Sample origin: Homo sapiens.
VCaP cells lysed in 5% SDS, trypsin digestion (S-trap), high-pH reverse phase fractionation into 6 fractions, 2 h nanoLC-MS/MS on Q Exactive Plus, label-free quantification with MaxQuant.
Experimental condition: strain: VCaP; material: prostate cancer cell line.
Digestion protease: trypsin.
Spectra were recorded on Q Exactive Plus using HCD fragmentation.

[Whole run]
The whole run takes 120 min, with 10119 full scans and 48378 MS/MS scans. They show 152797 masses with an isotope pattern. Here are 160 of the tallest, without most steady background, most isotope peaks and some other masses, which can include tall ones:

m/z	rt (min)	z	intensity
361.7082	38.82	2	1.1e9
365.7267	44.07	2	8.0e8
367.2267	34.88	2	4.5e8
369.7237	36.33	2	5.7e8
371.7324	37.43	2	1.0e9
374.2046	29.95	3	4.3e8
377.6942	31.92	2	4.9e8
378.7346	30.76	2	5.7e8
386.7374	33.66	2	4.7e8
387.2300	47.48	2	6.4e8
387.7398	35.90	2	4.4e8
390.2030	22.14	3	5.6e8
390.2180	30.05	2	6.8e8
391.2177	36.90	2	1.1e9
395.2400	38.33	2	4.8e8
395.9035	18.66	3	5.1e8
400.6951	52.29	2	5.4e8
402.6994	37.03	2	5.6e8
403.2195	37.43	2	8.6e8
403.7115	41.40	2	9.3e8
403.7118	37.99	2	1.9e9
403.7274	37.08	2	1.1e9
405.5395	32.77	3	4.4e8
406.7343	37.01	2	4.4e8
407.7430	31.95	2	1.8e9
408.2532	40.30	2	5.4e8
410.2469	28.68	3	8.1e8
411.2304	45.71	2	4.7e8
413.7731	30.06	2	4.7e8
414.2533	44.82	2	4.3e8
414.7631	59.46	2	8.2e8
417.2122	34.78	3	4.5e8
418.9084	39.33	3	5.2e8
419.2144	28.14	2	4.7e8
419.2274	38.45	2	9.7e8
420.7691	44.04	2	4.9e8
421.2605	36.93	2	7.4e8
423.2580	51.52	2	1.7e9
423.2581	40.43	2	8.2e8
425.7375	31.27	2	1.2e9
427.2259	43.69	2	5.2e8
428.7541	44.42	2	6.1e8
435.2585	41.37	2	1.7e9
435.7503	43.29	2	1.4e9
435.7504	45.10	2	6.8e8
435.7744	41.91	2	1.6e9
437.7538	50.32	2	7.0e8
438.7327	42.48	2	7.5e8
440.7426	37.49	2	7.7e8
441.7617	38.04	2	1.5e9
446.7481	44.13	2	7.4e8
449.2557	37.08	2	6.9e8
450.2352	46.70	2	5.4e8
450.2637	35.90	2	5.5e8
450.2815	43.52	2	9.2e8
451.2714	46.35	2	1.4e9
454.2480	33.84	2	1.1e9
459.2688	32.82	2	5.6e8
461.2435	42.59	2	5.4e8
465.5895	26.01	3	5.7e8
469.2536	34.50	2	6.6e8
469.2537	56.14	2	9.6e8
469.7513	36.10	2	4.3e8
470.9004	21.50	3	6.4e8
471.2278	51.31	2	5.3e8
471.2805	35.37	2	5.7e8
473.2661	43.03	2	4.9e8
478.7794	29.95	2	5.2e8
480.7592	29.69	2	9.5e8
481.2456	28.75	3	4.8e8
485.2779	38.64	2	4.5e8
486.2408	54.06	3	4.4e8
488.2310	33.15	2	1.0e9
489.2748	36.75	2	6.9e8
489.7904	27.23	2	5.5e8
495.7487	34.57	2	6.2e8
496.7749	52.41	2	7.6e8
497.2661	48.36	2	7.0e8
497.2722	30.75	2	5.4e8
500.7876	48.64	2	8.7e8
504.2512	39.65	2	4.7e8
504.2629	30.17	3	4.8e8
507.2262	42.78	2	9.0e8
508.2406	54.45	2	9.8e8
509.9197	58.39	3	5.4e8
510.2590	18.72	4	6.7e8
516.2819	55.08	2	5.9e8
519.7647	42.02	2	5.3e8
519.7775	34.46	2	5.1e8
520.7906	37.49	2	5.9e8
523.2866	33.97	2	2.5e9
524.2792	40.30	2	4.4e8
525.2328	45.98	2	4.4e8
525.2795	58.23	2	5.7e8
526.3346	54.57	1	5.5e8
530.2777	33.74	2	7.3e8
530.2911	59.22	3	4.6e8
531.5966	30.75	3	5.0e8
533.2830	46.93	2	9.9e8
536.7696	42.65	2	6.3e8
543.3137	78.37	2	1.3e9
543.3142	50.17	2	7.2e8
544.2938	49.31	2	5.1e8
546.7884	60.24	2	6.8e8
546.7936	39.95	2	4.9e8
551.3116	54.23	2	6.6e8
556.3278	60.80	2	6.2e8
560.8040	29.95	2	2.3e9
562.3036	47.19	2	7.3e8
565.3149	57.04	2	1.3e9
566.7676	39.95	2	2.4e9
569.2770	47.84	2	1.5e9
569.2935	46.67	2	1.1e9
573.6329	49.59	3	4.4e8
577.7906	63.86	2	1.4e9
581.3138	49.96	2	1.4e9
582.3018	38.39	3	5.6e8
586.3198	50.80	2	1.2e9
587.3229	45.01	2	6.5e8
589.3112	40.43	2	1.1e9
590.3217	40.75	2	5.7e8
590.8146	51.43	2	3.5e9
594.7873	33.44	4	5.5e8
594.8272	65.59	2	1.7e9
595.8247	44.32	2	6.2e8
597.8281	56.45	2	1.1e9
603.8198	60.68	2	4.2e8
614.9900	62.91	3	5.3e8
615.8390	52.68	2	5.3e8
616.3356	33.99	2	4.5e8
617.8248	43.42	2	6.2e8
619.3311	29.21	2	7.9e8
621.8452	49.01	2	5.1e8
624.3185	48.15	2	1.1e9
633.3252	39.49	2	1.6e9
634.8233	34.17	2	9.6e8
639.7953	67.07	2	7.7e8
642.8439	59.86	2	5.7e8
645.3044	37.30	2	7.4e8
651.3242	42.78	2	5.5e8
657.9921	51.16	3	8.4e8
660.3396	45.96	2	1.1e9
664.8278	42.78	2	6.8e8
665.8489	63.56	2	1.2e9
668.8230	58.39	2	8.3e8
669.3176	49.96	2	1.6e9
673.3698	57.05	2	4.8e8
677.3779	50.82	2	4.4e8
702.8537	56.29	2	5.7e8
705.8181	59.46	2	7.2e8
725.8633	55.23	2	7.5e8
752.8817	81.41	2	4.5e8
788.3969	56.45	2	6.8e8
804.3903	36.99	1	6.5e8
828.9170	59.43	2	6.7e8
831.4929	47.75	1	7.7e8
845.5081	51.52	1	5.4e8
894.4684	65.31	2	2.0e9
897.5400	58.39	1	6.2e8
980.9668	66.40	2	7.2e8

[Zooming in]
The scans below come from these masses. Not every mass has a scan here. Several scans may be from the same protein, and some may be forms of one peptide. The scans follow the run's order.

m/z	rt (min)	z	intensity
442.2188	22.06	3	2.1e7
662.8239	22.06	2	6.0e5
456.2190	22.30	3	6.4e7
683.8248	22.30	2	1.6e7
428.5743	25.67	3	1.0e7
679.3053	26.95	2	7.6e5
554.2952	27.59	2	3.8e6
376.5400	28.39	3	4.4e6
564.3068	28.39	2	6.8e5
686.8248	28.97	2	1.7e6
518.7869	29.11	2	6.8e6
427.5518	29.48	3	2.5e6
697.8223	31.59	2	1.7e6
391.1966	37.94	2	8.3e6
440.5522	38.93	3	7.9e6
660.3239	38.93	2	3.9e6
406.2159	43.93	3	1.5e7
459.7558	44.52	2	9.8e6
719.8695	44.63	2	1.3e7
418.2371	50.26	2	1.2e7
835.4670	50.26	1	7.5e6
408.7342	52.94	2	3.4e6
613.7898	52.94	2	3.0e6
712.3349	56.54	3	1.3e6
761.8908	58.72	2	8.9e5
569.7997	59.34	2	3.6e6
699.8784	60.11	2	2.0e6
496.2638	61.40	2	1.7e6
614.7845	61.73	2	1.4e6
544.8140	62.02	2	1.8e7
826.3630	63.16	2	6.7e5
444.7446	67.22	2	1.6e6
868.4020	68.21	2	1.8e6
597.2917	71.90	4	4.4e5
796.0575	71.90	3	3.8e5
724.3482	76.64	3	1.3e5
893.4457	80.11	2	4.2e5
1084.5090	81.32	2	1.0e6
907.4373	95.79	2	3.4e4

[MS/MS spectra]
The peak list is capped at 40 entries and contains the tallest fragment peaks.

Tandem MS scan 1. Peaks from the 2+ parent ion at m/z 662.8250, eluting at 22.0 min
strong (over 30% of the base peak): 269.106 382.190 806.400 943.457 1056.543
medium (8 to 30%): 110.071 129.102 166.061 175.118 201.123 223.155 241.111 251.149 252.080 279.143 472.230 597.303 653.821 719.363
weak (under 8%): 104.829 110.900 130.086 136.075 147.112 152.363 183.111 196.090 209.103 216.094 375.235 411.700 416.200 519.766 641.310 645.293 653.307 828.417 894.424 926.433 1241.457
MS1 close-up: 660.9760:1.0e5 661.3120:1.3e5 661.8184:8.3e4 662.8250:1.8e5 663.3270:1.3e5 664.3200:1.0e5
Interpreted peaks: 175.12: y1 +R, 375.24: y3 +VT, 719.36: y6 +TNE, 806.40: y7 +S, 943.46: y8 +H, 472.23: y8^2, 1056.54: y9 +I, 597.30: y10^2 +H, 269.11: b2 +MH, 382.19: b3 +I, 926.43: y8-NH3, 519.77: y9-H2O^2, 241.11: a2, 653.82: precursor-H2O^2, 183.11: VT-H2O internal, 201.12: VT internal, 223.16: HI-CO internal, 251.15: HI internal, 110.07: H immonium
Top hit: MHIHSTNEVTR [secure]
Protein: Glutamate carboxypeptidase 2 (FOLH1, Q04609) (or a close relative)

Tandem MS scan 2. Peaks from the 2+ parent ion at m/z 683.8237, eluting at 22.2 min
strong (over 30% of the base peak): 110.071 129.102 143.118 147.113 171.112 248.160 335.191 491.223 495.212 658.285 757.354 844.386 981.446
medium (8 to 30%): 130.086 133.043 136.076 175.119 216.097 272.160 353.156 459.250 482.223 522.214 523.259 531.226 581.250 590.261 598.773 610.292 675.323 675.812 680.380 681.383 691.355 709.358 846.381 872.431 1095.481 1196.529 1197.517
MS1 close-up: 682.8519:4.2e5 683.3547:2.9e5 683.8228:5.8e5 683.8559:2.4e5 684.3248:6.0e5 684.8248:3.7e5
Interpreted peaks: 147.11: y1 +K, 248.16: y2 +T, 335.19: y3 +S, 658.29: y5 +YC[Carbamidomethyl], 757.35: y6 +V, 844.39: y7 +S, 981.45: y8 +H, 491.22: y8^2, 1095.48: y9 +N, 1196.53: y10 +T, 598.77: y10^2, 171.11: b2 +AV, 272.16: b3 +T, 523.26: b5 +NH, 610.29: b6 +S, 709.36: b7 +V, 872.43: b8 +Y, 129.10: y1-H2O, 130.09: y1-NH3, 482.22: y8-H2O^2, 590.26: y10-NH3^2, 691.36: b7-H2O, 143.12: a2, 216.10: TN internal, 353.16: TNH internal, 110.07: H immonium, 133.04: C(cam) immonium, 136.08: Y immonium
Top hit: AVTNHSVYC[Carbamidomethyl]STK [secure]
Protein: L-xylulose reductase (DCXR, Q7Z4W1)

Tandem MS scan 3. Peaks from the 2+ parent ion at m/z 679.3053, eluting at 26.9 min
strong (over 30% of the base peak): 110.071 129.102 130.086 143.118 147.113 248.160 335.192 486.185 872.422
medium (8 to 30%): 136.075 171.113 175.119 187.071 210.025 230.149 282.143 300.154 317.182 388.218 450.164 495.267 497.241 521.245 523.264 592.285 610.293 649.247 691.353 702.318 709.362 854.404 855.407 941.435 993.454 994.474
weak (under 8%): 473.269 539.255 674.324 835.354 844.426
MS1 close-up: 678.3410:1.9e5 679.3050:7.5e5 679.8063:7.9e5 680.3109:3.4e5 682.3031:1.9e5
Relative to scan 2, this peptide measures about 9.04 Da lighter. Shared peaks include scan 2's b2, b5, b6, b7, b8, y1, y2 and y3. Shifted by that mass: scan 2's y5 to 649.25, y7 to 835.35.
Interpreted peaks: 147.11: y1 +K, 248.16: y2 +T, 335.19: y3 +S, 486.19: y4 +C[Trioxidation], 649.25: y5 +Y, 835.35: y7 +SV, 171.11: b2 +AV, 523.26: b5 +TNH, 610.29: b6 +S, 709.36: b7 +V, 872.42: b8 +Y, 129.10: y1-H2O, 130.09: y1-NH3, 230.15: y2-H2O, 317.18: y3-H2O, 592.29: b6-H2O, 691.35: b7-H2O, 143.12: a2, 495.27: a5, 844.43: a8, 110.07: H immonium, 136.08: Y immonium
Top hit: AVTNHSVYC[Trioxidation]STK [probable]
Protein: L-xylulose reductase (DCXR, Q7Z4W1)

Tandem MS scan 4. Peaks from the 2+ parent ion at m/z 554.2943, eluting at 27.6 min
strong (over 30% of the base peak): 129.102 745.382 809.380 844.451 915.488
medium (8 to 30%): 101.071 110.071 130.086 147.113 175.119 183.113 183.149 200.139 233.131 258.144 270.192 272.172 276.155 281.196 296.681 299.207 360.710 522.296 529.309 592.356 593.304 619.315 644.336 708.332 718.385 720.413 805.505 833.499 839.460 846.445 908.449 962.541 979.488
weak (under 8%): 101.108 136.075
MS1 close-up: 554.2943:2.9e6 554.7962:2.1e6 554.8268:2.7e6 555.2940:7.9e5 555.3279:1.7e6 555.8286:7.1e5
Interpreted peaks: 175.12: y1 +R, 593.30: y5, 708.33: y6 +D, 809.38: y7 +T, 908.45: y8 +V, 979.49: y9 +A, 200.14: b2 +KA, 299.21: b3 +V, 258.14: b5^2 +TD, 846.45: b8 +AIM[Oxidation], 529.31: y5-CH4SO, 644.34: y6-CH4SO, 745.38: y7-CH4SO, 844.45: y8-CH4SO, 915.49: y9-CH4SO, 183.11: b2-NH3, 281.20: b3-H2O, 101.11: a1, 522.30: precursor-CH4SO^2
Top hit: KAVTDAIM[Oxidation]SR [secure]
Protein: E3 ubiquitin-protein ligase synoviolin (SYVN1, Q86TM6)
Likely also present: RLPPQQIEK/2 at m/z 554.83, with 147.11: y1, 270.19: b2, 276.16: y2, 592.36: b5, 720.41: b6, 833.50: b7, 839.46: y7, 962.54: b8

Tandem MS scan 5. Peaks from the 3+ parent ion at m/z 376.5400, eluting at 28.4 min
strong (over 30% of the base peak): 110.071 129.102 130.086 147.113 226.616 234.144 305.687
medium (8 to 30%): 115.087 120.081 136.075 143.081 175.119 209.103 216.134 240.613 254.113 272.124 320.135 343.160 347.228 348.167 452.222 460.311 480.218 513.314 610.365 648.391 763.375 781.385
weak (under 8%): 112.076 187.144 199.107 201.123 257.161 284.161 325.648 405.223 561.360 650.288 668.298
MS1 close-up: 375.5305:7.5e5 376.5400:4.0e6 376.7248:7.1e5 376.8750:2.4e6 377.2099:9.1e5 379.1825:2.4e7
Interpreted peaks: 147.11: y1 +K, 234.14: y2 +S, 347.23: y3 +L, 460.31: y4 +L, 561.36: y5 +T, 648.39: y6 +S, 272.12: b2 +[Formyl]-KD, 343.16: b3 +A, 480.22: b4 +H, 240.61: b4^2, 668.30: b6 +ST, 781.39: b7 +L, 130.09: y1-NH3, 216.13: y2-H2O, 254.11: b2-H2O, 650.29: b6-H2O, 325.65: b6-H2O^2, 763.38: b7-H2O, 129.10: a1, 452.22: a4, 201.12: LS internal, 209.10: AH internal, 110.07: H immonium
Top hit: [Formyl]-KDAHSTLLSK [probable]
Protein: Protein NipSnap homolog 1 (NIPSNAP1, Q9BPW8)

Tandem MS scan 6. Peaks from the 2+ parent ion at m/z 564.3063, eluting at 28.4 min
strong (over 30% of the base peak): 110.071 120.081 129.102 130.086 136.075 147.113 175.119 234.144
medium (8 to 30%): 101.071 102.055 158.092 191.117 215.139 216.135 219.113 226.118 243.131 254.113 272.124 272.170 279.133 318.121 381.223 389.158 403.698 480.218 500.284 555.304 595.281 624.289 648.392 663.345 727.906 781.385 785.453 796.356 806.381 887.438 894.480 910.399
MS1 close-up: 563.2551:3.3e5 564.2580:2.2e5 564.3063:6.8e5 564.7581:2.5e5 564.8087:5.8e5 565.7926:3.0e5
Interpreted peaks: 147.11: y1 +K, 234.14: y2 +S, 648.39: y6, 785.45: y7 +H, 272.12: b2 +[Formyl]-KD, 480.22: b4 +AH, 781.39: b7 +STL, 130.09: y1-NH3, 216.14: y2-H2O, 254.11: b2-H2O, 129.10: a1, 555.30: precursor-H2O^2, 215.14: TL internal, 110.07: H immonium
Top hit: [Formyl]-KDAHSTLLSK [uncertain]; or K[Formyl]DAHSTLLSK [outside chance]
Protein: Protein NipSnap homolog 1 (NIPSNAP1, Q9BPW8), if the peptide is right

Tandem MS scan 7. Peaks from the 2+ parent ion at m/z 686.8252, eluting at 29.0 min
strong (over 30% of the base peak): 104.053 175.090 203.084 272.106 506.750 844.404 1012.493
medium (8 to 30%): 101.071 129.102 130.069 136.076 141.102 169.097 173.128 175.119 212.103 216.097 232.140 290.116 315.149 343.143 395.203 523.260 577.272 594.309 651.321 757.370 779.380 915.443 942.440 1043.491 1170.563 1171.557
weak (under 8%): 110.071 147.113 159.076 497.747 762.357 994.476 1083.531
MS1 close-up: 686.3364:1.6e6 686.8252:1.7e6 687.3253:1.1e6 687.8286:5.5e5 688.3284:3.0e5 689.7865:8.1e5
Interpreted peaks: 147.11: y1 +K, 594.31: y6, 757.37: y7 +Y, 844.40: y8 +S, 915.44: y9 +A, 1012.49: y10 +P, 506.75: y10^2, 1083.53: y11 +A, 1170.56: y12 +S, 203.08: b2 +MA, 290.12: b3 +S, 129.10: y1-H2O, 994.48: y10-H2O, 497.75: y10-H2O^2, 272.11: b3-H2O, 343.14: b4-H2O, 175.09: a2, 141.10: AP-CO internal, 159.08: AS internal, 169.10: AP internal, 104.05: M immonium, 136.08: Y immonium, 1171.56: y12+i
Top hit: MASAPASYGSTTTK [secure]
Protein: Sec1 family domain-containing protein 1 (SCFD1, Q8WVM8)

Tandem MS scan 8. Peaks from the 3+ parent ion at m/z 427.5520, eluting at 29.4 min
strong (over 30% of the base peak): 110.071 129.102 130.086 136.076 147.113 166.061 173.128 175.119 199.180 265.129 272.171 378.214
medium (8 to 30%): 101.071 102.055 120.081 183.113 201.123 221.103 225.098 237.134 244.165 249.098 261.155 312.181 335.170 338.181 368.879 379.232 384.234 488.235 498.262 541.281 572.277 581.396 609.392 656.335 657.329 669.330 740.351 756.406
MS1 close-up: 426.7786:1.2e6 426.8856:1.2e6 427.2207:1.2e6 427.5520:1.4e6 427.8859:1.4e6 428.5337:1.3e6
Interpreted peaks: 147.11: y1 +K, 261.16: y2 +N, 572.28: y5 +SSH, 669.33: y6 +P, 335.17: y6^2, 166.06: b1 +[Formyl]-H, 265.13: b2 +V, 378.21: b3 +I, 541.28: b4 +Y, 129.10: y1-H2O, 130.09: y1-NH3, 237.13: a2, 110.07: H immonium, 136.08: Y immonium
Top hit: [Formyl]-HVIYAPSSHNK [probable]
Protein: Glutamate carboxypeptidase 2 (FOLH1, Q04609) (or a close relative)

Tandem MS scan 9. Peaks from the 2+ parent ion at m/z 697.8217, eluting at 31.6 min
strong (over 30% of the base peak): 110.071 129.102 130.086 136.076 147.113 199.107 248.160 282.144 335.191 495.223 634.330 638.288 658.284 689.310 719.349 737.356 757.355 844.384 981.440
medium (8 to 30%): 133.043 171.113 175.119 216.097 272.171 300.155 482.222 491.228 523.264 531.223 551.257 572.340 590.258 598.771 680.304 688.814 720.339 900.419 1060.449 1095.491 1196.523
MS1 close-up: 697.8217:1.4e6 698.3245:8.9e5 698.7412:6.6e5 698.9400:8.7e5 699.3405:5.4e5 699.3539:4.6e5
Against scan 2, this peptide measures about 28.00 Da heavier. Recurring here: that scan's y5, y6, y7, y8, y8^2, y9, y10 and y10^2. Moved by the same mass: scan 2's b2 to 199.11, b3 to 300.16, b5 to 551.26, b6 to 638.29, b7 to 737.36.
Interpreted peaks: 147.11: y1 +K, 248.16: y2 +T, 335.19: y3 +S, 495.22: y4 +C[Carbamidomethyl], 658.28: y5 +Y, 757.36: y6 +V, 844.38: y7 +S, 981.44: y8 +H, 491.23: y8^2, 1095.49: y9 +N, 1196.52: y10 +T, 598.77: y10^2, 199.11: b2 +[Formyl]-AV, 300.16: b3 +T, 551.26: b5 +NH, 638.29: b6 +S, 737.36: b7 +V, 900.42: b8 +Y, 1060.45: b9 +C[Carbamidomethyl], 129.10: y1-H2O, 130.09: y1-NH3, 482.22: y8-H2O^2, 590.26: y10-NH3^2, 282.14: b3-H2O, 719.35: b7-H2O, 171.11: a2, 523.26: a5, 688.81: precursor-H2O^2, 689.31: precursor-NH3^2, 216.10: TN internal, 110.07: H immonium, 133.04: C(cam) immonium, 136.08: Y immonium
Top hit: [Formyl]-AVTNHSVYC[Carbamidomethyl]STK [probable]
Protein: L-xylulose reductase (DCXR, Q7Z4W1)

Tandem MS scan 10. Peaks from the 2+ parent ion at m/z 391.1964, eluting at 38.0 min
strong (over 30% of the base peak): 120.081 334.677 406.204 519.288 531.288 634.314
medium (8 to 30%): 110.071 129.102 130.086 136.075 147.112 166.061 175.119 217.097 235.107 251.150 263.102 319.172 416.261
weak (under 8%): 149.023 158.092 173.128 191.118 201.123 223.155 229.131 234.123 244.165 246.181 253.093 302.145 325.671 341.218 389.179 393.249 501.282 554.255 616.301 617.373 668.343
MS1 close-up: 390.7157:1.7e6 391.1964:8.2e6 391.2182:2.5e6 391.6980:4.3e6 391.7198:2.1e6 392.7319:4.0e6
Interpreted peaks: 175.12: y1 +R, 319.17: y3 +GS, 406.20: y4 +S, 519.29: y5 +L, 634.31: y6 +D, 263.10: b2 +FD, 158.09: y1-NH3, 302.15: y3-NH3, 389.18: y4-NH3, 501.28: y5-H2O, 616.30: y6-H2O, 235.11: a2, 173.13: LS-CO internal, 201.12: LS internal, 120.08: F immonium
Top hit: FDLSGSR [secure]
Protein: Kelch repeat and BTB domain-containing protein 11 (KBTBD11, O94819)

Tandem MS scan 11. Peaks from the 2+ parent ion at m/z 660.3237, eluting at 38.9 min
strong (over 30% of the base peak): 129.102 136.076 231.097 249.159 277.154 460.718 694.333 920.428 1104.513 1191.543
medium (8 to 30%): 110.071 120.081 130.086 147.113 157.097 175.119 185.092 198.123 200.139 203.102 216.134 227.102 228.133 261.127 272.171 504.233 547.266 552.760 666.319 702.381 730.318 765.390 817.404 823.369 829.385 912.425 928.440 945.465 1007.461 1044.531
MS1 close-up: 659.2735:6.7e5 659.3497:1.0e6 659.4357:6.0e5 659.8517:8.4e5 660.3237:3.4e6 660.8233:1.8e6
Interpreted peaks: 175.12: y1 +R, 272.17: y2 +P, 547.27: y5 +SGM, 694.33: y6 +F, 823.37: y7 +E, 920.43: y8 +P, 460.72: y8^2, 1007.46: y9 +S, 504.23: y9^2, 1104.51: y10 +P, 552.76: y10^2, 1191.54: y11 +S, 216.13: b2 +KS, 198.12: b2-H2O, 157.10: SP-CO internal, 185.09: SP internal, 227.10: PE internal, 120.08: F immonium
Top hit: KSPSPEFSGMPR [secure]
Protein: Glutamate carboxypeptidase 2 (FOLH1, Q04609) (or a close relative)

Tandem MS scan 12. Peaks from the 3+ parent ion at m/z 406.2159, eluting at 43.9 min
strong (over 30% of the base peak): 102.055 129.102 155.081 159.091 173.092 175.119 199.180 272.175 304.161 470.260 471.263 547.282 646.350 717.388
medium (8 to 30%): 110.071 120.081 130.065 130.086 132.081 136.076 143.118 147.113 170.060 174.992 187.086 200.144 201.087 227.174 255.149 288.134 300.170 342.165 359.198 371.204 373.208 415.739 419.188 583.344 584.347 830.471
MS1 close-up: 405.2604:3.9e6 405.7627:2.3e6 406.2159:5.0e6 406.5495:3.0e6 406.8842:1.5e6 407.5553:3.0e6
Interpreted peaks: 175.12: y1 +R, 304.16: y2 +E, 419.19: y3 +D, 547.28: y4 +K, 646.35: y5 +V, 717.39: y6 +A, 359.20: y6^2, 830.47: y7 +L, 415.74: y7^2, 201.09: b2 +AE, 173.09: a2, 272.18: WL-CO internal, 300.17: WL internal, 102.06: E immonium, 159.09: W immonium
Top hit: AEWLAVKDER [secure]
Protein: Soluble calcium-activated nucleotidase 1 (CANT1, Q8WVQ1)

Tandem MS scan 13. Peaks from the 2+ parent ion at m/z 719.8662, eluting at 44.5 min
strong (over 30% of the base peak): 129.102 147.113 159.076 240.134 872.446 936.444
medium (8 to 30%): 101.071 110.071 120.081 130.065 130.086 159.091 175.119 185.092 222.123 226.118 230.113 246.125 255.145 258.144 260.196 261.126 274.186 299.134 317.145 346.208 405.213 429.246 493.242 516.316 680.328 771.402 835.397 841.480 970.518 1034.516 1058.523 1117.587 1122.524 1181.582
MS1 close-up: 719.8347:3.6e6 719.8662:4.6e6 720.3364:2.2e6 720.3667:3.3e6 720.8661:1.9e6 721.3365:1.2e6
Interpreted peaks: 147.11: y1 +K, 260.20: y2 +I, 516.32: y4 +QQ, 1034.52: y8, 1181.58: y9 +F, 258.14: b2 +EK, 405.21: b3 +F, 129.10: y1-H2O, 130.09: y1-NH3, 841.48: y7-CH4SO, 970.52: y8-CH4SO, 1117.59: y9-CH4SO, 240.13: b2-H2O, 101.07: Q immonium, 120.08: F immonium
Top hit: EKFEEM[Oxidation]IQQIK [secure]
Protein: T-complex protein 1 subunit epsilon (CCT5, P48643)
Likely also present: TGASWTDNIM[Oxidation]AQK/2 at m/z 719.83, with 159.08: b2, 230.11: b3, 317.15: b4, 346.21: y3, 493.24: y4, 835.40: y7, 936.44: y8, 1122.52: y9

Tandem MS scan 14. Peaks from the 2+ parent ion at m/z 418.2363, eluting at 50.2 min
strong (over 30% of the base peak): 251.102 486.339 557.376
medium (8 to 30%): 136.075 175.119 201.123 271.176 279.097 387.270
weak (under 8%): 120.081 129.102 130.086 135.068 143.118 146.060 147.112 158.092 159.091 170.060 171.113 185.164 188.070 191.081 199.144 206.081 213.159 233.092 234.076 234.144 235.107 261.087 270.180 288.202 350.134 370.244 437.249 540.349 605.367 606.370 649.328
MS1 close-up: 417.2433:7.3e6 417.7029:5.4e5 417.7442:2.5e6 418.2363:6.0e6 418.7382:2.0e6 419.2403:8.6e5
Interpreted peaks: 175.12: y1 +R, 288.20: y2 +L, 387.27: y3 +V, 486.34: y4 +V, 557.38: y5 +A, 279.10: b2 +DY, 350.13: b3 +A, 158.09: y1-NH3, 271.18: y2-NH3, 370.24: y3-NH3, 540.35: y5-NH3, 261.09: b2-H2O, 251.10: a2, 143.12: AV-CO internal, 171.11: AV internal, 185.16: VL-CO internal, 199.14: VV internal, 213.16: VL internal, 235.11: YA internal, 270.18: AVV internal, 136.08: Y immonium
Top hit: DYAVVLR [secure]
Protein: Glutamate carboxypeptidase 2 (FOLH1, Q04609) (or a close relative)

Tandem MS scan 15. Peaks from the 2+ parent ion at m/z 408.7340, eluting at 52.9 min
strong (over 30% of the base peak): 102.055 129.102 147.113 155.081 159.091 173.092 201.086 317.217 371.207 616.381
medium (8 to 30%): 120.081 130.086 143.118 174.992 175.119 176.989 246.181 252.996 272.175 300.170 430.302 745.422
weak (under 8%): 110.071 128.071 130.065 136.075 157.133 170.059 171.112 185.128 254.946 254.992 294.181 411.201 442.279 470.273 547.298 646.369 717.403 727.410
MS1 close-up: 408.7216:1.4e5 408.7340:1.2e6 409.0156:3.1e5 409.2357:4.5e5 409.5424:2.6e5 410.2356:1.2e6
Compared with scan 12, this peptide measures about 400.17 Da lighter. The peaks in common include that scan's b2. Moved by the same mass: that scan's y4 to 147.11 (y1 here), y5 to 246.18 (y2 here), y6 to 317.22 (y3 here), y7 to 430.30 (y4 here).
Interpreted peaks: 147.11: y1 +K, 246.18: y2 +V, 317.22: y3 +A, 430.30: y4 +L, 616.38: y5 +W, 745.42: y6 +E, 201.09: b2 +AE, 129.10: y1-H2O, 130.09: y1-NH3, 727.41: y6-H2O, 173.09: a2, 143.12: AV-CO internal, 157.13: LA-CO internal, 171.11: AV internal, 185.13: LA internal, 272.18: WL-CO internal, 300.17: WL internal, 371.21: WLA internal, 470.27: WLAV internal, 102.06: E immonium, 159.09: W immonium
Top hit: AEWLAVK [secure]
Protein: Soluble calcium-activated nucleotidase 1 (CANT1, Q8WVQ1)

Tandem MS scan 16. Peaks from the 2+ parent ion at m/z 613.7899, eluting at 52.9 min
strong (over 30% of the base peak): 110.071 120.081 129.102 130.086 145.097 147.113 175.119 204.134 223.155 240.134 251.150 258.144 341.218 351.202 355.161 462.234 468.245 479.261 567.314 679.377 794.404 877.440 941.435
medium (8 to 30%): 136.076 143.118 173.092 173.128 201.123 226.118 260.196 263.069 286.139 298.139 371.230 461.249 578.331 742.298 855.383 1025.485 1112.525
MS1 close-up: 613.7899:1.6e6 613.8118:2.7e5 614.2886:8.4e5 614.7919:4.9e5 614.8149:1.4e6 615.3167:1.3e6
Interpreted peaks: 147.11: y1 +K, 204.13: y2 +G, 351.20: y3 +F, 479.26: y4 +Q, 578.33: y5 +V, 679.38: y6 +T, 794.40: y7 +D, 941.44: y8 +M[Oxidation], 286.14: b3 +N[Deamidated]GI, 129.10: y1-H2O, 130.09: y1-NH3, 461.25: y4-H2O, 462.23: y4-NH3, 877.44: y8-CH4SO, 258.14: a3, 120.08: F immonium
Top hit: N[Deamidated]GIM[Oxidation]DTVQFGK [probable]
Protein: MICOS complex subunit MIC27 (APOOL, Q6UXV4)

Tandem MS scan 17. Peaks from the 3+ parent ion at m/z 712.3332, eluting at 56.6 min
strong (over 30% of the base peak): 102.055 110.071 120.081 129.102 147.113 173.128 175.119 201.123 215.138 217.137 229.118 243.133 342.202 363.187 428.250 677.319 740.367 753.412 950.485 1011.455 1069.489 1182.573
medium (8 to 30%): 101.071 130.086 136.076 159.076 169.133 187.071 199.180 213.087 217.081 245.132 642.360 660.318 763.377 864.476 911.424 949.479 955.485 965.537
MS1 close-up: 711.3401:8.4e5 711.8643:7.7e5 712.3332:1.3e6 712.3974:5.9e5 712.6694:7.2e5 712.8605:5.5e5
Interpreted peaks: 175.12: y1 +R, 677.32: y6, 911.42: y8 +SF, 1069.49: y10 +GT, 1182.57: y11 +L, 660.32: y12^2 +H, 1011.46: y18^2, 201.12: b2 +IS, 173.13: a2, 102.06: E immonium, 110.07: H immonium, 120.08: F immonium
Top hit: ISEEEDLHLGTSFSAETNR [probable]
Protein: Splicing factor C9orf78 (C9orf78, Q9NZ63)

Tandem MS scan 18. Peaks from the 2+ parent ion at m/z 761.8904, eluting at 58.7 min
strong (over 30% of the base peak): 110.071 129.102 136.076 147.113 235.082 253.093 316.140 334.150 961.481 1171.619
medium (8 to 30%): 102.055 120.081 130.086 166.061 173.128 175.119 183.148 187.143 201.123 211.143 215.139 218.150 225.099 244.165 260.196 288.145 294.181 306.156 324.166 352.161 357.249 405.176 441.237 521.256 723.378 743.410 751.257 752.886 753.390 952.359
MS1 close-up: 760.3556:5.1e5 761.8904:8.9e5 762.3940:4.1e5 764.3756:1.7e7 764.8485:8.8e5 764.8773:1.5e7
Interpreted peaks: 147.11: y1 +K, 218.15: y2 +A, 521.26: y5 +SSE, 961.48: y9, 1171.62: y11 +PL, 166.06: b1 +[Formyl]-H, 253.09: b2 +S, 352.16: b3 +V, 129.10: y1-H2O, 130.09: y1-NH3, 201.12: y2-NH3, 235.08: b2-H2O, 334.15: b3-H2O, 225.10: a2, 324.17: a3, 752.89: precursor-H2O^2, 183.15: PL-CO internal, 211.14: PL internal, 102.06: E immonium, 110.07: H immonium, 753.39: precursor-H2O^2+i
Top hit: [Formyl]-HSVPLPTELSSEAK [probable]
Protein: MICOS complex subunit MIC27 (APOOL, Q6UXV4)

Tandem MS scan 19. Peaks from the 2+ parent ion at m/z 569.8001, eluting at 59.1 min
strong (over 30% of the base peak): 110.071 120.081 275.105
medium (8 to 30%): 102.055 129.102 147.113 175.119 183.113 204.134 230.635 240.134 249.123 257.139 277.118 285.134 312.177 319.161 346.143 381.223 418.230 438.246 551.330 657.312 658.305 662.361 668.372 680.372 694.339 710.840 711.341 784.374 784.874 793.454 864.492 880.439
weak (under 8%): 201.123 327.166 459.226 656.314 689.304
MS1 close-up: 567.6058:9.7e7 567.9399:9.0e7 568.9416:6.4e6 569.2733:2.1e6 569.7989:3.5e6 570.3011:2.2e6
Interpreted peaks: 147.11: y1 +K, 381.22: y3 +PH, 438.25: y4 +G, 551.33: y5 +L, 680.37: y6 +E, 793.45: y7 +L, 864.49: y8 +A, 275.11: b2 +[Formyl]-VM[Oxidation], 346.14: b3 +A, 459.23: b4 +L, 129.10: y1-H2O, 662.36: y6-H2O, 102.06: E immonium, 110.07: H immonium
Top hit: [Formyl]-VM[Oxidation]ALELGPHK [probable]
Protein: L-xylulose reductase (DCXR, Q7Z4W1)

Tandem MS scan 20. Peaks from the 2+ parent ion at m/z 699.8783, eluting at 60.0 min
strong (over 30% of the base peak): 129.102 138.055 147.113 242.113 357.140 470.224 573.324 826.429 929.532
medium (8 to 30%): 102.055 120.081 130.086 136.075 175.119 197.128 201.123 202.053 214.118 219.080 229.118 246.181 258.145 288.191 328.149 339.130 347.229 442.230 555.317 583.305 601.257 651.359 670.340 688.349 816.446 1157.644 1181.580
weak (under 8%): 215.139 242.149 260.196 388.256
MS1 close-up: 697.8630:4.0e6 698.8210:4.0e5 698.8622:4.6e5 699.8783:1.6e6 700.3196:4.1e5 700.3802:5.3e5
Interpreted peaks: 147.11: y1 +K, 246.18: y2 +V, 347.23: y3 +T, 573.32: y5 +PE, 688.35: y6 +D, 816.45: y7 +K, 929.53: y8 +L, 1157.64: y10 +DI, 242.11: b2 +[Formyl]-NV, 357.14: b3 +D, 470.22: b4 +I, 583.31: b5 +L, 826.43: b7 +KD, 129.10: y1-H2O, 130.09: y1-NH3, 555.32: y5-H2O, 670.34: y6-H2O, 339.13: b3-H2O, 214.12: a2, 442.23: a4, 201.12: TV internal, 229.12: DI internal, 328.15: PET internal, 102.06: E immonium
Top hit: [Formyl]-NVDILKDPETVK [probable]
Protein: Exportin-1 (XPO1, O14980)

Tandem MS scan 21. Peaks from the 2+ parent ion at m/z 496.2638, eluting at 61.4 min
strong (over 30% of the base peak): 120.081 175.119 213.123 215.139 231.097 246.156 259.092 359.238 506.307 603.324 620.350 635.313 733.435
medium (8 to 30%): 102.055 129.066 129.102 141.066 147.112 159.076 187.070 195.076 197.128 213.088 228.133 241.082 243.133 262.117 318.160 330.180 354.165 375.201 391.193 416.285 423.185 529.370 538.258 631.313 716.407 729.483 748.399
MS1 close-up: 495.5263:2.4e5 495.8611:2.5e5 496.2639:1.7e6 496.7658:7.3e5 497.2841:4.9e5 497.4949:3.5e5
Interpreted peaks: 175.12: y1 +R, 246.16: y2 +A, 359.24: y3 +L, 506.31: y4 +F, 620.35: y5 +N, 733.44: y6 +L, 259.09: b2 +EE, 603.32: y5-NH3, 716.41: y6-NH3, 241.08: b2-H2O, 354.17: b3-H2O, 102.06: a1, 231.10: a2, 228.13: LN internal, 262.12: NF internal, 375.20: LNF internal, 120.08: F immonium
Top hit: EELNFLAR [secure]
Protein: Protein OSCP1 (OSCP1, Q8WVF1)
Likely also present: EILPFTDR/2 at m/z 495.77, with 243.13: b2, 391.19: y3, 538.26: y4, 635.31: y5, 748.40: y6

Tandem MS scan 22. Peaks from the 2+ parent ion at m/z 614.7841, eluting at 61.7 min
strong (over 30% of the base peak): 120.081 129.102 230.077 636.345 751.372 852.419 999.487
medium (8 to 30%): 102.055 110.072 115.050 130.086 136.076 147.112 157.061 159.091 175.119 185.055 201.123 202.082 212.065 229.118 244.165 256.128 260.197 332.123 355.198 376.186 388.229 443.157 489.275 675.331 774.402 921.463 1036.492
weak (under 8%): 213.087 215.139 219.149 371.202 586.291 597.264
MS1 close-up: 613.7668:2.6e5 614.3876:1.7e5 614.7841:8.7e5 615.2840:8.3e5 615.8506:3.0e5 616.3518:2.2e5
Interpreted peaks: 175.12: y1 +R, 388.23: y3 +NV, 489.28: y4 +T, 636.35: y5 +F, 751.37: y6 +D, 376.19: y6^2, 852.42: y7 +T, 999.49: y8 +F, 230.08: b2 +NN[Deamidated], 371.20: y3-NH3, 212.07: b2-H2O, 202.08: a2, 120.08: F immonium
Top hit: NN[Deamidated]FTDFTNVR [uncertain]; or N[Deamidated]NFTDFTNVR [outside chance]
Protein: Adenosine 5'-monophosphoramidase HINT3 (HINT3, Q9NQE9)

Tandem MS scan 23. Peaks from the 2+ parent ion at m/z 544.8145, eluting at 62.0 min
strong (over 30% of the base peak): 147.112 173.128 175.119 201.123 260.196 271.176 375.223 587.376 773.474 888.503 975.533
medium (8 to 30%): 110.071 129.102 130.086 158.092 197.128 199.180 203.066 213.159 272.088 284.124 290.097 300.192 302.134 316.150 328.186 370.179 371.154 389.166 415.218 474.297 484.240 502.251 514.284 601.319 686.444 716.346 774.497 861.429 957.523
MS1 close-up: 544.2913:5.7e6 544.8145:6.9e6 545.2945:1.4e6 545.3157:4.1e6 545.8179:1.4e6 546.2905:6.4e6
Interpreted peaks: 147.11: y1 +K, 260.20: y2 +I, 375.22: y3 +D, 587.38: y5 +LV, 686.44: y6 +V, 773.47: y7 +S, 888.50: y8 +D, 975.53: y9 +S, 201.12: b2 +IS, 316.15: b3 +D, 502.25: b5 +SV, 129.10: y1-H2O, 130.09: y1-NH3, 957.52: y9-H2O, 484.24: b5-H2O, 173.13: a2, 203.07: SD internal, 213.16: VL internal, 272.09: SDS-H2O internal, 284.12: DSV-H2O internal, 290.10: SDS internal, 300.19: SVL internal, 302.13: DSV internal, 328.19: LVD internal, 389.17: SDSV internal, 415.22: DSVL internal
Top hit: ISDSVLVDIK [secure]
Protein: T-complex protein 1 subunit epsilon (CCT5, P48643)

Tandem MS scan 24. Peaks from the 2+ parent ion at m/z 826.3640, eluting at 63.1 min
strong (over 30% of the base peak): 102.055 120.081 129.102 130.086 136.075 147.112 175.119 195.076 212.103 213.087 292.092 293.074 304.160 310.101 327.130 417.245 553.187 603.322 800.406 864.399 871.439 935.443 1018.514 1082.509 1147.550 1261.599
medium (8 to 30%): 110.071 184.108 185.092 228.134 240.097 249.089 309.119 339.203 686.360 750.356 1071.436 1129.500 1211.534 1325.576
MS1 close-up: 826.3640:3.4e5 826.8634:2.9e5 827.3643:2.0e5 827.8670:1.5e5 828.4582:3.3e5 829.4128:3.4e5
Interpreted peaks: 175.12: y1 +R, 304.16: y2 +E, 417.25: y3 +I, 603.32: y4 +W, 750.36: y5 +M[Oxidation], 864.40: y6 +N, 935.44: y7 +A, 1082.51: y8 +F, 1211.53: y9 +E, 1325.58: y10 +N, 212.10: b2 +NP, 327.13: b3 +D, 686.36: y5-CH4SO, 800.41: y6-CH4SO, 871.44: y7-CH4SO, 1018.51: y8-CH4SO, 1147.55: y9-CH4SO, 1261.60: y10-CH4SO, 195.08: b2-NH3, 309.12: b3-H2O, 310.10: b3-NH3, 553.19: b5-NH3, 184.11: a2, 185.09: PD-CO internal, 213.09: PD internal, 102.06: E immonium, 120.08: F immonium
Top hit: NPDNEFANM[Oxidation]WIER [secure]
Protein: Dedicator of cytokinesis protein 1 (DOCK1, Q14185)

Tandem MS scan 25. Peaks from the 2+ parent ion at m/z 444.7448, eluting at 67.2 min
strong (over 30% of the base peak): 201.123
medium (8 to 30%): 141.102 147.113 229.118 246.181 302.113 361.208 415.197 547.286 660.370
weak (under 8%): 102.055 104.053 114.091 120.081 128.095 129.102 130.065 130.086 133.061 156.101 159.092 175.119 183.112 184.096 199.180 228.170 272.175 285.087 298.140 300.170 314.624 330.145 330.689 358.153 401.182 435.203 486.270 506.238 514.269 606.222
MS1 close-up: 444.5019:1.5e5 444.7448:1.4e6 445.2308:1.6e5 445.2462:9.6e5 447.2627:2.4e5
Interpreted peaks: 147.11: y1 +K, 246.18: y2 +V, 361.21: y3 +D, 547.29: y4 +W, 660.37: y5 +L, 330.69: y5^2, 229.12: b2 +DI, 129.10: y1-H2O, 130.09: y1-NH3, 228.17: y2-H2O, 201.12: a2, 272.18: LW-CO internal, 300.17: LW internal, 302.11: WD internal, 401.18: WDV internal, 415.20: LWD internal, 514.27: LWDV internal, 159.09: W immonium
Top hit: DILWDVK [secure]
Protein: Leucine--tRNA ligase, mitochondrial (LARS2, Q15031)

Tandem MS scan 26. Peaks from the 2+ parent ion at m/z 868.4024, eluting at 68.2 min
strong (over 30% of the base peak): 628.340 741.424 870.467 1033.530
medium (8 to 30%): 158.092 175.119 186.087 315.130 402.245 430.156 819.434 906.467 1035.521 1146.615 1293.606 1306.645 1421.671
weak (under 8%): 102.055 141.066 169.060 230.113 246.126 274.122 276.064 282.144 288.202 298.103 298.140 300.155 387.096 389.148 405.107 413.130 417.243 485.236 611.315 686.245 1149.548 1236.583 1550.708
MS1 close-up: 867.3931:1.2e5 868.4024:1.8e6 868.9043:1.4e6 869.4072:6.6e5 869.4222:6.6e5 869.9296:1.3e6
Interpreted peaks: 175.12: y1 +R, 288.20: y2 +I, 402.25: y3 +N, 628.34: y5 +PE, 741.42: y6 +L, 870.47: y7 +E, 1033.53: y8 +Y, 1146.62: y9 +L, 1306.65: y10 +C[Carbamidomethyl], 1421.67: y11 +D, 1550.71: y12 +E, 186.09: b2 +NA, 315.13: b3 +E, 430.16: b4 +D, 611.32: y5-NH3, 169.06: b2-NH3, 298.10: b3-NH3, 413.13: b4-NH3, 686.25: b6-NH3, 158.09: a2, 246.13: C[Carbamidomethyl]L-CO internal, 274.12: C[Carbamidomethyl]L internal, 276.06: DC[Carbamidomethyl] internal, 387.10: EDC[Carbamidomethyl]-H2O internal, 389.15: DC[Carbamidomethyl]L internal, 405.11: EDC[Carbamidomethyl] internal, 102.06: E immonium
Top hit: NAEDC[Carbamidomethyl]LYELPENIR [secure]
Protein: Splicing factor C9orf78 (C9orf78, Q9NZ63)

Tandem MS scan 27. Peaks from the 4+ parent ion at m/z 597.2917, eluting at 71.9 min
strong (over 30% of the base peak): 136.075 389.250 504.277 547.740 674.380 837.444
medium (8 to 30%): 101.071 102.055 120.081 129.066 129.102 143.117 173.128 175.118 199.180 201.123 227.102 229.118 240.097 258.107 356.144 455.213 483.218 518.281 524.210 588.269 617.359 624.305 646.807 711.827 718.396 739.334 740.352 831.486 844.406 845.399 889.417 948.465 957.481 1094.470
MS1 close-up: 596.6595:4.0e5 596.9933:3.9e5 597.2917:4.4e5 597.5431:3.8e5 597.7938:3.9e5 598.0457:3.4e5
Interpreted peaks: 175.12: y1 +R, 389.25: y3 +TI, 504.28: y4 +D, 617.36: y5 +I, 674.38: y6 +G, 837.44: y7 +Y, 624.31: b6, 739.33: b7 +D, 483.22: b9^2 +PE, 1094.47: b10 +E, 547.74: b10^2, 646.81: b12^2 +VV, 588.27: b11-H2O^2, 201.12: EV-CO internal, 227.10: PE internal, 229.12: EV internal, 240.10: EQ-H2O internal, 258.11: EQ internal, 356.14: PEE internal, 455.21: PEEV internal, 101.07: Q immonium, 102.06: E immonium, 136.08: Y immonium
Top hit: SKHN[Deamidated]GVDPEEVVEQYGIDTIR [probable]
Protein: Leucine--tRNA ligase, mitochondrial (LARS2, Q15031)

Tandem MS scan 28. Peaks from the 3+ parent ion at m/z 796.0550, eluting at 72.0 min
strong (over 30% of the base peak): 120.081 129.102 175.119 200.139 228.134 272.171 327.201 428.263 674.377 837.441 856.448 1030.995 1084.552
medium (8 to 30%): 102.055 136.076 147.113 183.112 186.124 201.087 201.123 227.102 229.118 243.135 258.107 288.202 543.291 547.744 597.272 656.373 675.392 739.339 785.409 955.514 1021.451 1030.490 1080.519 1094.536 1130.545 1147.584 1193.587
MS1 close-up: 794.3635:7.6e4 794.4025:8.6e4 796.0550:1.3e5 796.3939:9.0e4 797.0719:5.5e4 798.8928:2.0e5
The same neutral mass as scan 27, at another charge and at about the same time. Recurring here: that scan's b7, b10^2, y1, y6 and y7.
Interpreted peaks: 175.12: y1 +R, 288.20: y2 +I, 674.38: y6, 837.44: y7 +Y, 1094.54: y9 +EQ, 739.34: b7, 547.74: b10^2 +PEE, 597.27: b11^2 +V, 186.12: y3-H2O^2, 656.37: y6-H2O, 102.06: E immonium, 136.08: Y immonium
Top hit: SKHN[Deamidated]GVDPEEVVEQYGIDTIR [favoured]
Protein: Leucine--tRNA ligase, mitochondrial (LARS2, Q15031), if the peptide is right

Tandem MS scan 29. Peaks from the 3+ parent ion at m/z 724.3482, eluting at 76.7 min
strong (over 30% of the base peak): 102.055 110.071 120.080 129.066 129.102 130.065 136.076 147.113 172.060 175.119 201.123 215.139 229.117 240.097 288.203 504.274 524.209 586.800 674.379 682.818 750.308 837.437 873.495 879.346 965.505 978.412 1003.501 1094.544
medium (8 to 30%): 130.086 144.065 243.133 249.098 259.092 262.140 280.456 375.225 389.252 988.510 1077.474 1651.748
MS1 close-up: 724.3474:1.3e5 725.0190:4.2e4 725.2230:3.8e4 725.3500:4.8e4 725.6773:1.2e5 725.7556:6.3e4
Compared with scan 27, the neutral mass is about 215.11 Da lighter. The peaks in common include that scan's y1, y3, y4, y6 and y7. Moved by the same mass: scan 27's b7 to 524.21 (b5 here), b10 to 879.35 (b8 here).
Interpreted peaks: 175.12: y1 +R, 288.20: y2 +I, 389.25: y3 +T, 504.27: y4 +D, 674.38: y6 +GI, 837.44: y7 +Y, 965.51: y8 +Q, 1094.54: y9 +E, 524.21: b5, 750.31: b7 +PE, 879.35: b8 +E, 978.41: b9 +V, 1077.47: b10 +V, 201.12: EV-CO internal, 215.14: TI internal, 229.12: EV internal, 259.09: EE internal, 102.06: E immonium, 110.07: H immonium, 136.08: Y immonium
Top hit: HN[Deamidated]GVDPEEVVEQYGIDTIR [probable]
Protein: Leucine--tRNA ligase, mitochondrial (LARS2, Q15031)

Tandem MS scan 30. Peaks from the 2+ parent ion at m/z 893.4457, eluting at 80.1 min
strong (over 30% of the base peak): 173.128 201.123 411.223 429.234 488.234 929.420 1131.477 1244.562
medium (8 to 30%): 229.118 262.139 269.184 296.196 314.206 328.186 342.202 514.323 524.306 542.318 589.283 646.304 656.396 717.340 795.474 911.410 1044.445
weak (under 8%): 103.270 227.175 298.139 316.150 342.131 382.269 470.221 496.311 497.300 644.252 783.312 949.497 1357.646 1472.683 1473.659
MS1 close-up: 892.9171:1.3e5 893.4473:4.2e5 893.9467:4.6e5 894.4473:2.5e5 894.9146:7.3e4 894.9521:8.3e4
Interpreted peaks: 262.14: y2 +DK, 488.23: y4 +PE, 589.28: y5 +T, 646.30: y6 +G, 717.34: y7 +A, 929.42: y9 +PD, 1044.45: y10 +D, 1131.48: y11 +S, 1244.56: y12 +I, 1357.65: y13 +I, 1472.68: y14 +D, 201.12: b2 +SL, 314.21: b3 +L, 429.23: b4 +D, 542.32: b5 +I, 470.22: y4-H2O, 911.41: y9-H2O, 296.20: b3-H2O, 411.22: b4-H2O, 524.31: b5-H2O, 173.13: a2, 514.32: a5, 227.18: LL internal, 229.12: LD internal, 298.14: ISD-H2O internal, 316.15: ISD internal, 342.13: PED internal, 342.20: LLD internal
Top hit: SLLDIISDPDAGTPEDK [secure]
Protein: Sec1 family domain-containing protein 1 (SCFD1, Q8WVM8)

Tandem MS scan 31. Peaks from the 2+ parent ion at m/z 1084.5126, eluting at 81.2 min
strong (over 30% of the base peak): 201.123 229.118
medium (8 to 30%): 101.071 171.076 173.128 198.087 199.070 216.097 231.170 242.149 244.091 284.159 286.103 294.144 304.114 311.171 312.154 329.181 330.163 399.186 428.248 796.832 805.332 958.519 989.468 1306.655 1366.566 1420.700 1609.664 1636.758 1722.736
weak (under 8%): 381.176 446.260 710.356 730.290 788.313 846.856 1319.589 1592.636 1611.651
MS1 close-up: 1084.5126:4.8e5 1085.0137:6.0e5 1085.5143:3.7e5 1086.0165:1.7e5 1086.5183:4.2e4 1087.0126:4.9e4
Interpreted peaks: 231.17: y2 +LV, 446.26: y4 +QS, 958.52: y8, 1306.66: y11 +SNF, 1420.70: y12 +N, 1636.76: y14 +SE, 229.12: b2 +DI, 330.16: b3 +T, 1366.57: b12, 1609.66: b14 +NE, 805.33: b14^2, 1722.74: b15 +I, 428.25: y4-H2O, 312.15: b3-H2O, 399.19: b4-H2O, 730.29: b7-H2O, 1592.64: b14-NH3, 796.83: b14-NH3^2, 201.12: a2, 198.09: QS-H2O internal, 216.10: QS internal, 242.15: IQ internal, 244.09: EN internal, 311.17: IQS-H2O internal, 329.18: IQS internal, 101.07: Q immonium
Top hit: DITSDSENSNFRNEIQSLV [secure]
Protein: Tumor necrosis factor receptor superfamily member 6 (FAS, P25445)

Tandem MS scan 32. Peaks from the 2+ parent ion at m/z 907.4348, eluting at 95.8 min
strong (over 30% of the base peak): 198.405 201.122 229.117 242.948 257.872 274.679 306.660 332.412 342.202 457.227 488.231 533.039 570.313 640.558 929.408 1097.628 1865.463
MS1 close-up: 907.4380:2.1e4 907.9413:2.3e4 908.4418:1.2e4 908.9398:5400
Interpreted peaks: 488.23: y4, 929.41: y9, 229.12: b2 +[Formyl]-SL, 342.20: b3 +L, 457.23: b4 +D, 570.31: b5 +I, 201.12: a2
Top hit: [Formyl]-SLLDIISDPDAGTPEDK [uncertain]
Protein: Sec1 family domain-containing protein 1 (SCFD1, Q8WVM8), if the peptide is right

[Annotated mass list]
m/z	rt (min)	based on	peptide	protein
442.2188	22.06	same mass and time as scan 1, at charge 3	MHIHSTNEVTR	FOLH1 (or a close relative)
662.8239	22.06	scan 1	MHIHSTNEVTR	FOLH1 (or a close relative)
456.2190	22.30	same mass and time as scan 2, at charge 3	AVTNHSVYC[Carbamidomethyl]STK	DCXR
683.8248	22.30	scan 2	AVTNHSVYC[Carbamidomethyl]STK	DCXR
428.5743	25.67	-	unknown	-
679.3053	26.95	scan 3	AVTNHSVYC[Trioxidation]STK	DCXR
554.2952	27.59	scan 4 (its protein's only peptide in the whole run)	KAVTDAIM[Oxidation]SR	SYVN1 (rests on one peptide)
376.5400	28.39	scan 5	[Formyl]-KDAHSTLLSK	NIPSNAP1
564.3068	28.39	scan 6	[Formyl]-KDAHSTLLSK (only a guess)	NIPSNAP1, if the peptide is right
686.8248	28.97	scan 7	MASAPASYGSTTTK	SCFD1
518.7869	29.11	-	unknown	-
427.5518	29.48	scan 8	[Formyl]-HVIYAPSSHNK	FOLH1 (or a close relative)
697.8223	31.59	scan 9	[Formyl]-AVTNHSVYC[Carbamidomethyl]STK	DCXR
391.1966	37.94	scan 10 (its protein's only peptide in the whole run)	FDLSGSR	KBTBD11 (rests on one peptide)
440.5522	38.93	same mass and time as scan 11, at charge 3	KSPSPEFSGMPR	FOLH1 (or a close relative)
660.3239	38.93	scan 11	KSPSPEFSGMPR	FOLH1 (or a close relative)
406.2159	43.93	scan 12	AEWLAVKDER	CANT1
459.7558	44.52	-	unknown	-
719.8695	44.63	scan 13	EKFEEM[Oxidation]IQQIK	CCT5
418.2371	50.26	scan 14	DYAVVLR	FOLH1 (or a close relative)
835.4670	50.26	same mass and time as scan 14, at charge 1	DYAVVLR	FOLH1 (or a close relative)
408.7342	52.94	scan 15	AEWLAVK	CANT1
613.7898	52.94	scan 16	N[Deamidated]GIM[Oxidation]DTVQFGK	APOOL
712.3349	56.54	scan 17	ISEEEDLHLGTSFSAETNR	C9orf78
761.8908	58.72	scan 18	[Formyl]-HSVPLPTELSSEAK	APOOL
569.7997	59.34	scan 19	[Formyl]-VM[Oxidation]ALELGPHK	DCXR
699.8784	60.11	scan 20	[Formyl]-NVDILKDPETVK	XPO1
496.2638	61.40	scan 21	EELNFLAR	OSCP1
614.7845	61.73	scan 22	NN[Deamidated]FTDFTNVR (site uncertain)	HINT3
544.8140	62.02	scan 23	ISDSVLVDIK	CCT5
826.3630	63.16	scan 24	NPDNEFANM[Oxidation]WIER	DOCK1
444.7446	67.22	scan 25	DILWDVK	LARS2
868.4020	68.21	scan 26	NAEDC[Carbamidomethyl]LYELPENIR	C9orf78
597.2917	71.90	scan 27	SKHN[Deamidated]GVDPEEVVEQYGIDTIR	LARS2
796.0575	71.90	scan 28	SKHN[Deamidated]GVDPEEVVEQYGIDTIR (uncertain)	LARS2, if the peptide is right
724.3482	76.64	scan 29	HN[Deamidated]GVDPEEVVEQYGIDTIR	LARS2
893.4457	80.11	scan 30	SLLDIISDPDAGTPEDK	SCFD1
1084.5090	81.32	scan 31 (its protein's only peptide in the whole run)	DITSDSENSNFRNEIQSLV	FAS (rests on one peptide)
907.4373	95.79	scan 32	[Formyl]-SLLDIISDPDAGTPEDK (only a guess)	SCFD1, if the peptide is right

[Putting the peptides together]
- Scans 1, 8, 11 and 14: 4 peptides of Glutamate carboxypeptidase 2 (FOLH1, Q04609). These scans cover residues 344-354, 500-511, 599-605 and 689-699 of its 750 residues. Each could also come from a close relative.
- Scans 2, 3, 9 and 19: 2 peptides of L-xylulose reductase (DCXR, Q7Z4W1). These scans cover residues 142-153 and 162-171 of its 244 residues.
- Scans 7 and 30: 2 peptides of Sec1 family domain-containing protein 1 (SCFD1, Q8WVM8). These scans cover residues 437-453 and 502-515 of its 642 residues. Scan 32 may belong here too.
- Scans 12 and 15: 2 peptides of Soluble calcium-activated nucleotidase 1 (CANT1, Q8WVQ1). These scans cover residues 214-223 of its 401 residues.
- Scans 13 and 23: 2 peptides of T-complex protein 1 subunit epsilon (CCT5, P48643). These scans cover residues 151-160 and 283-293 of its 541 residues.
- Scans 16 and 18: 2 peptides of MICOS complex subunit MIC27 (APOOL, Q6UXV4). These scans cover residues 88-98 and 219-232 of its 268 residues.
- Scans 17 and 26: 2 peptides of Splicing factor C9orf78 (C9orf78, Q9NZ63). These scans cover residues 90-108 and 141-154 of its 289 residues.
- Scans 25, 27 and 29: 3 peptides of Leucine--tRNA ligase, mitochondrial (LARS2, Q15031). These scans cover residues 643-663 and 675-681 of its 903 residues. Scan 28 may belong here too.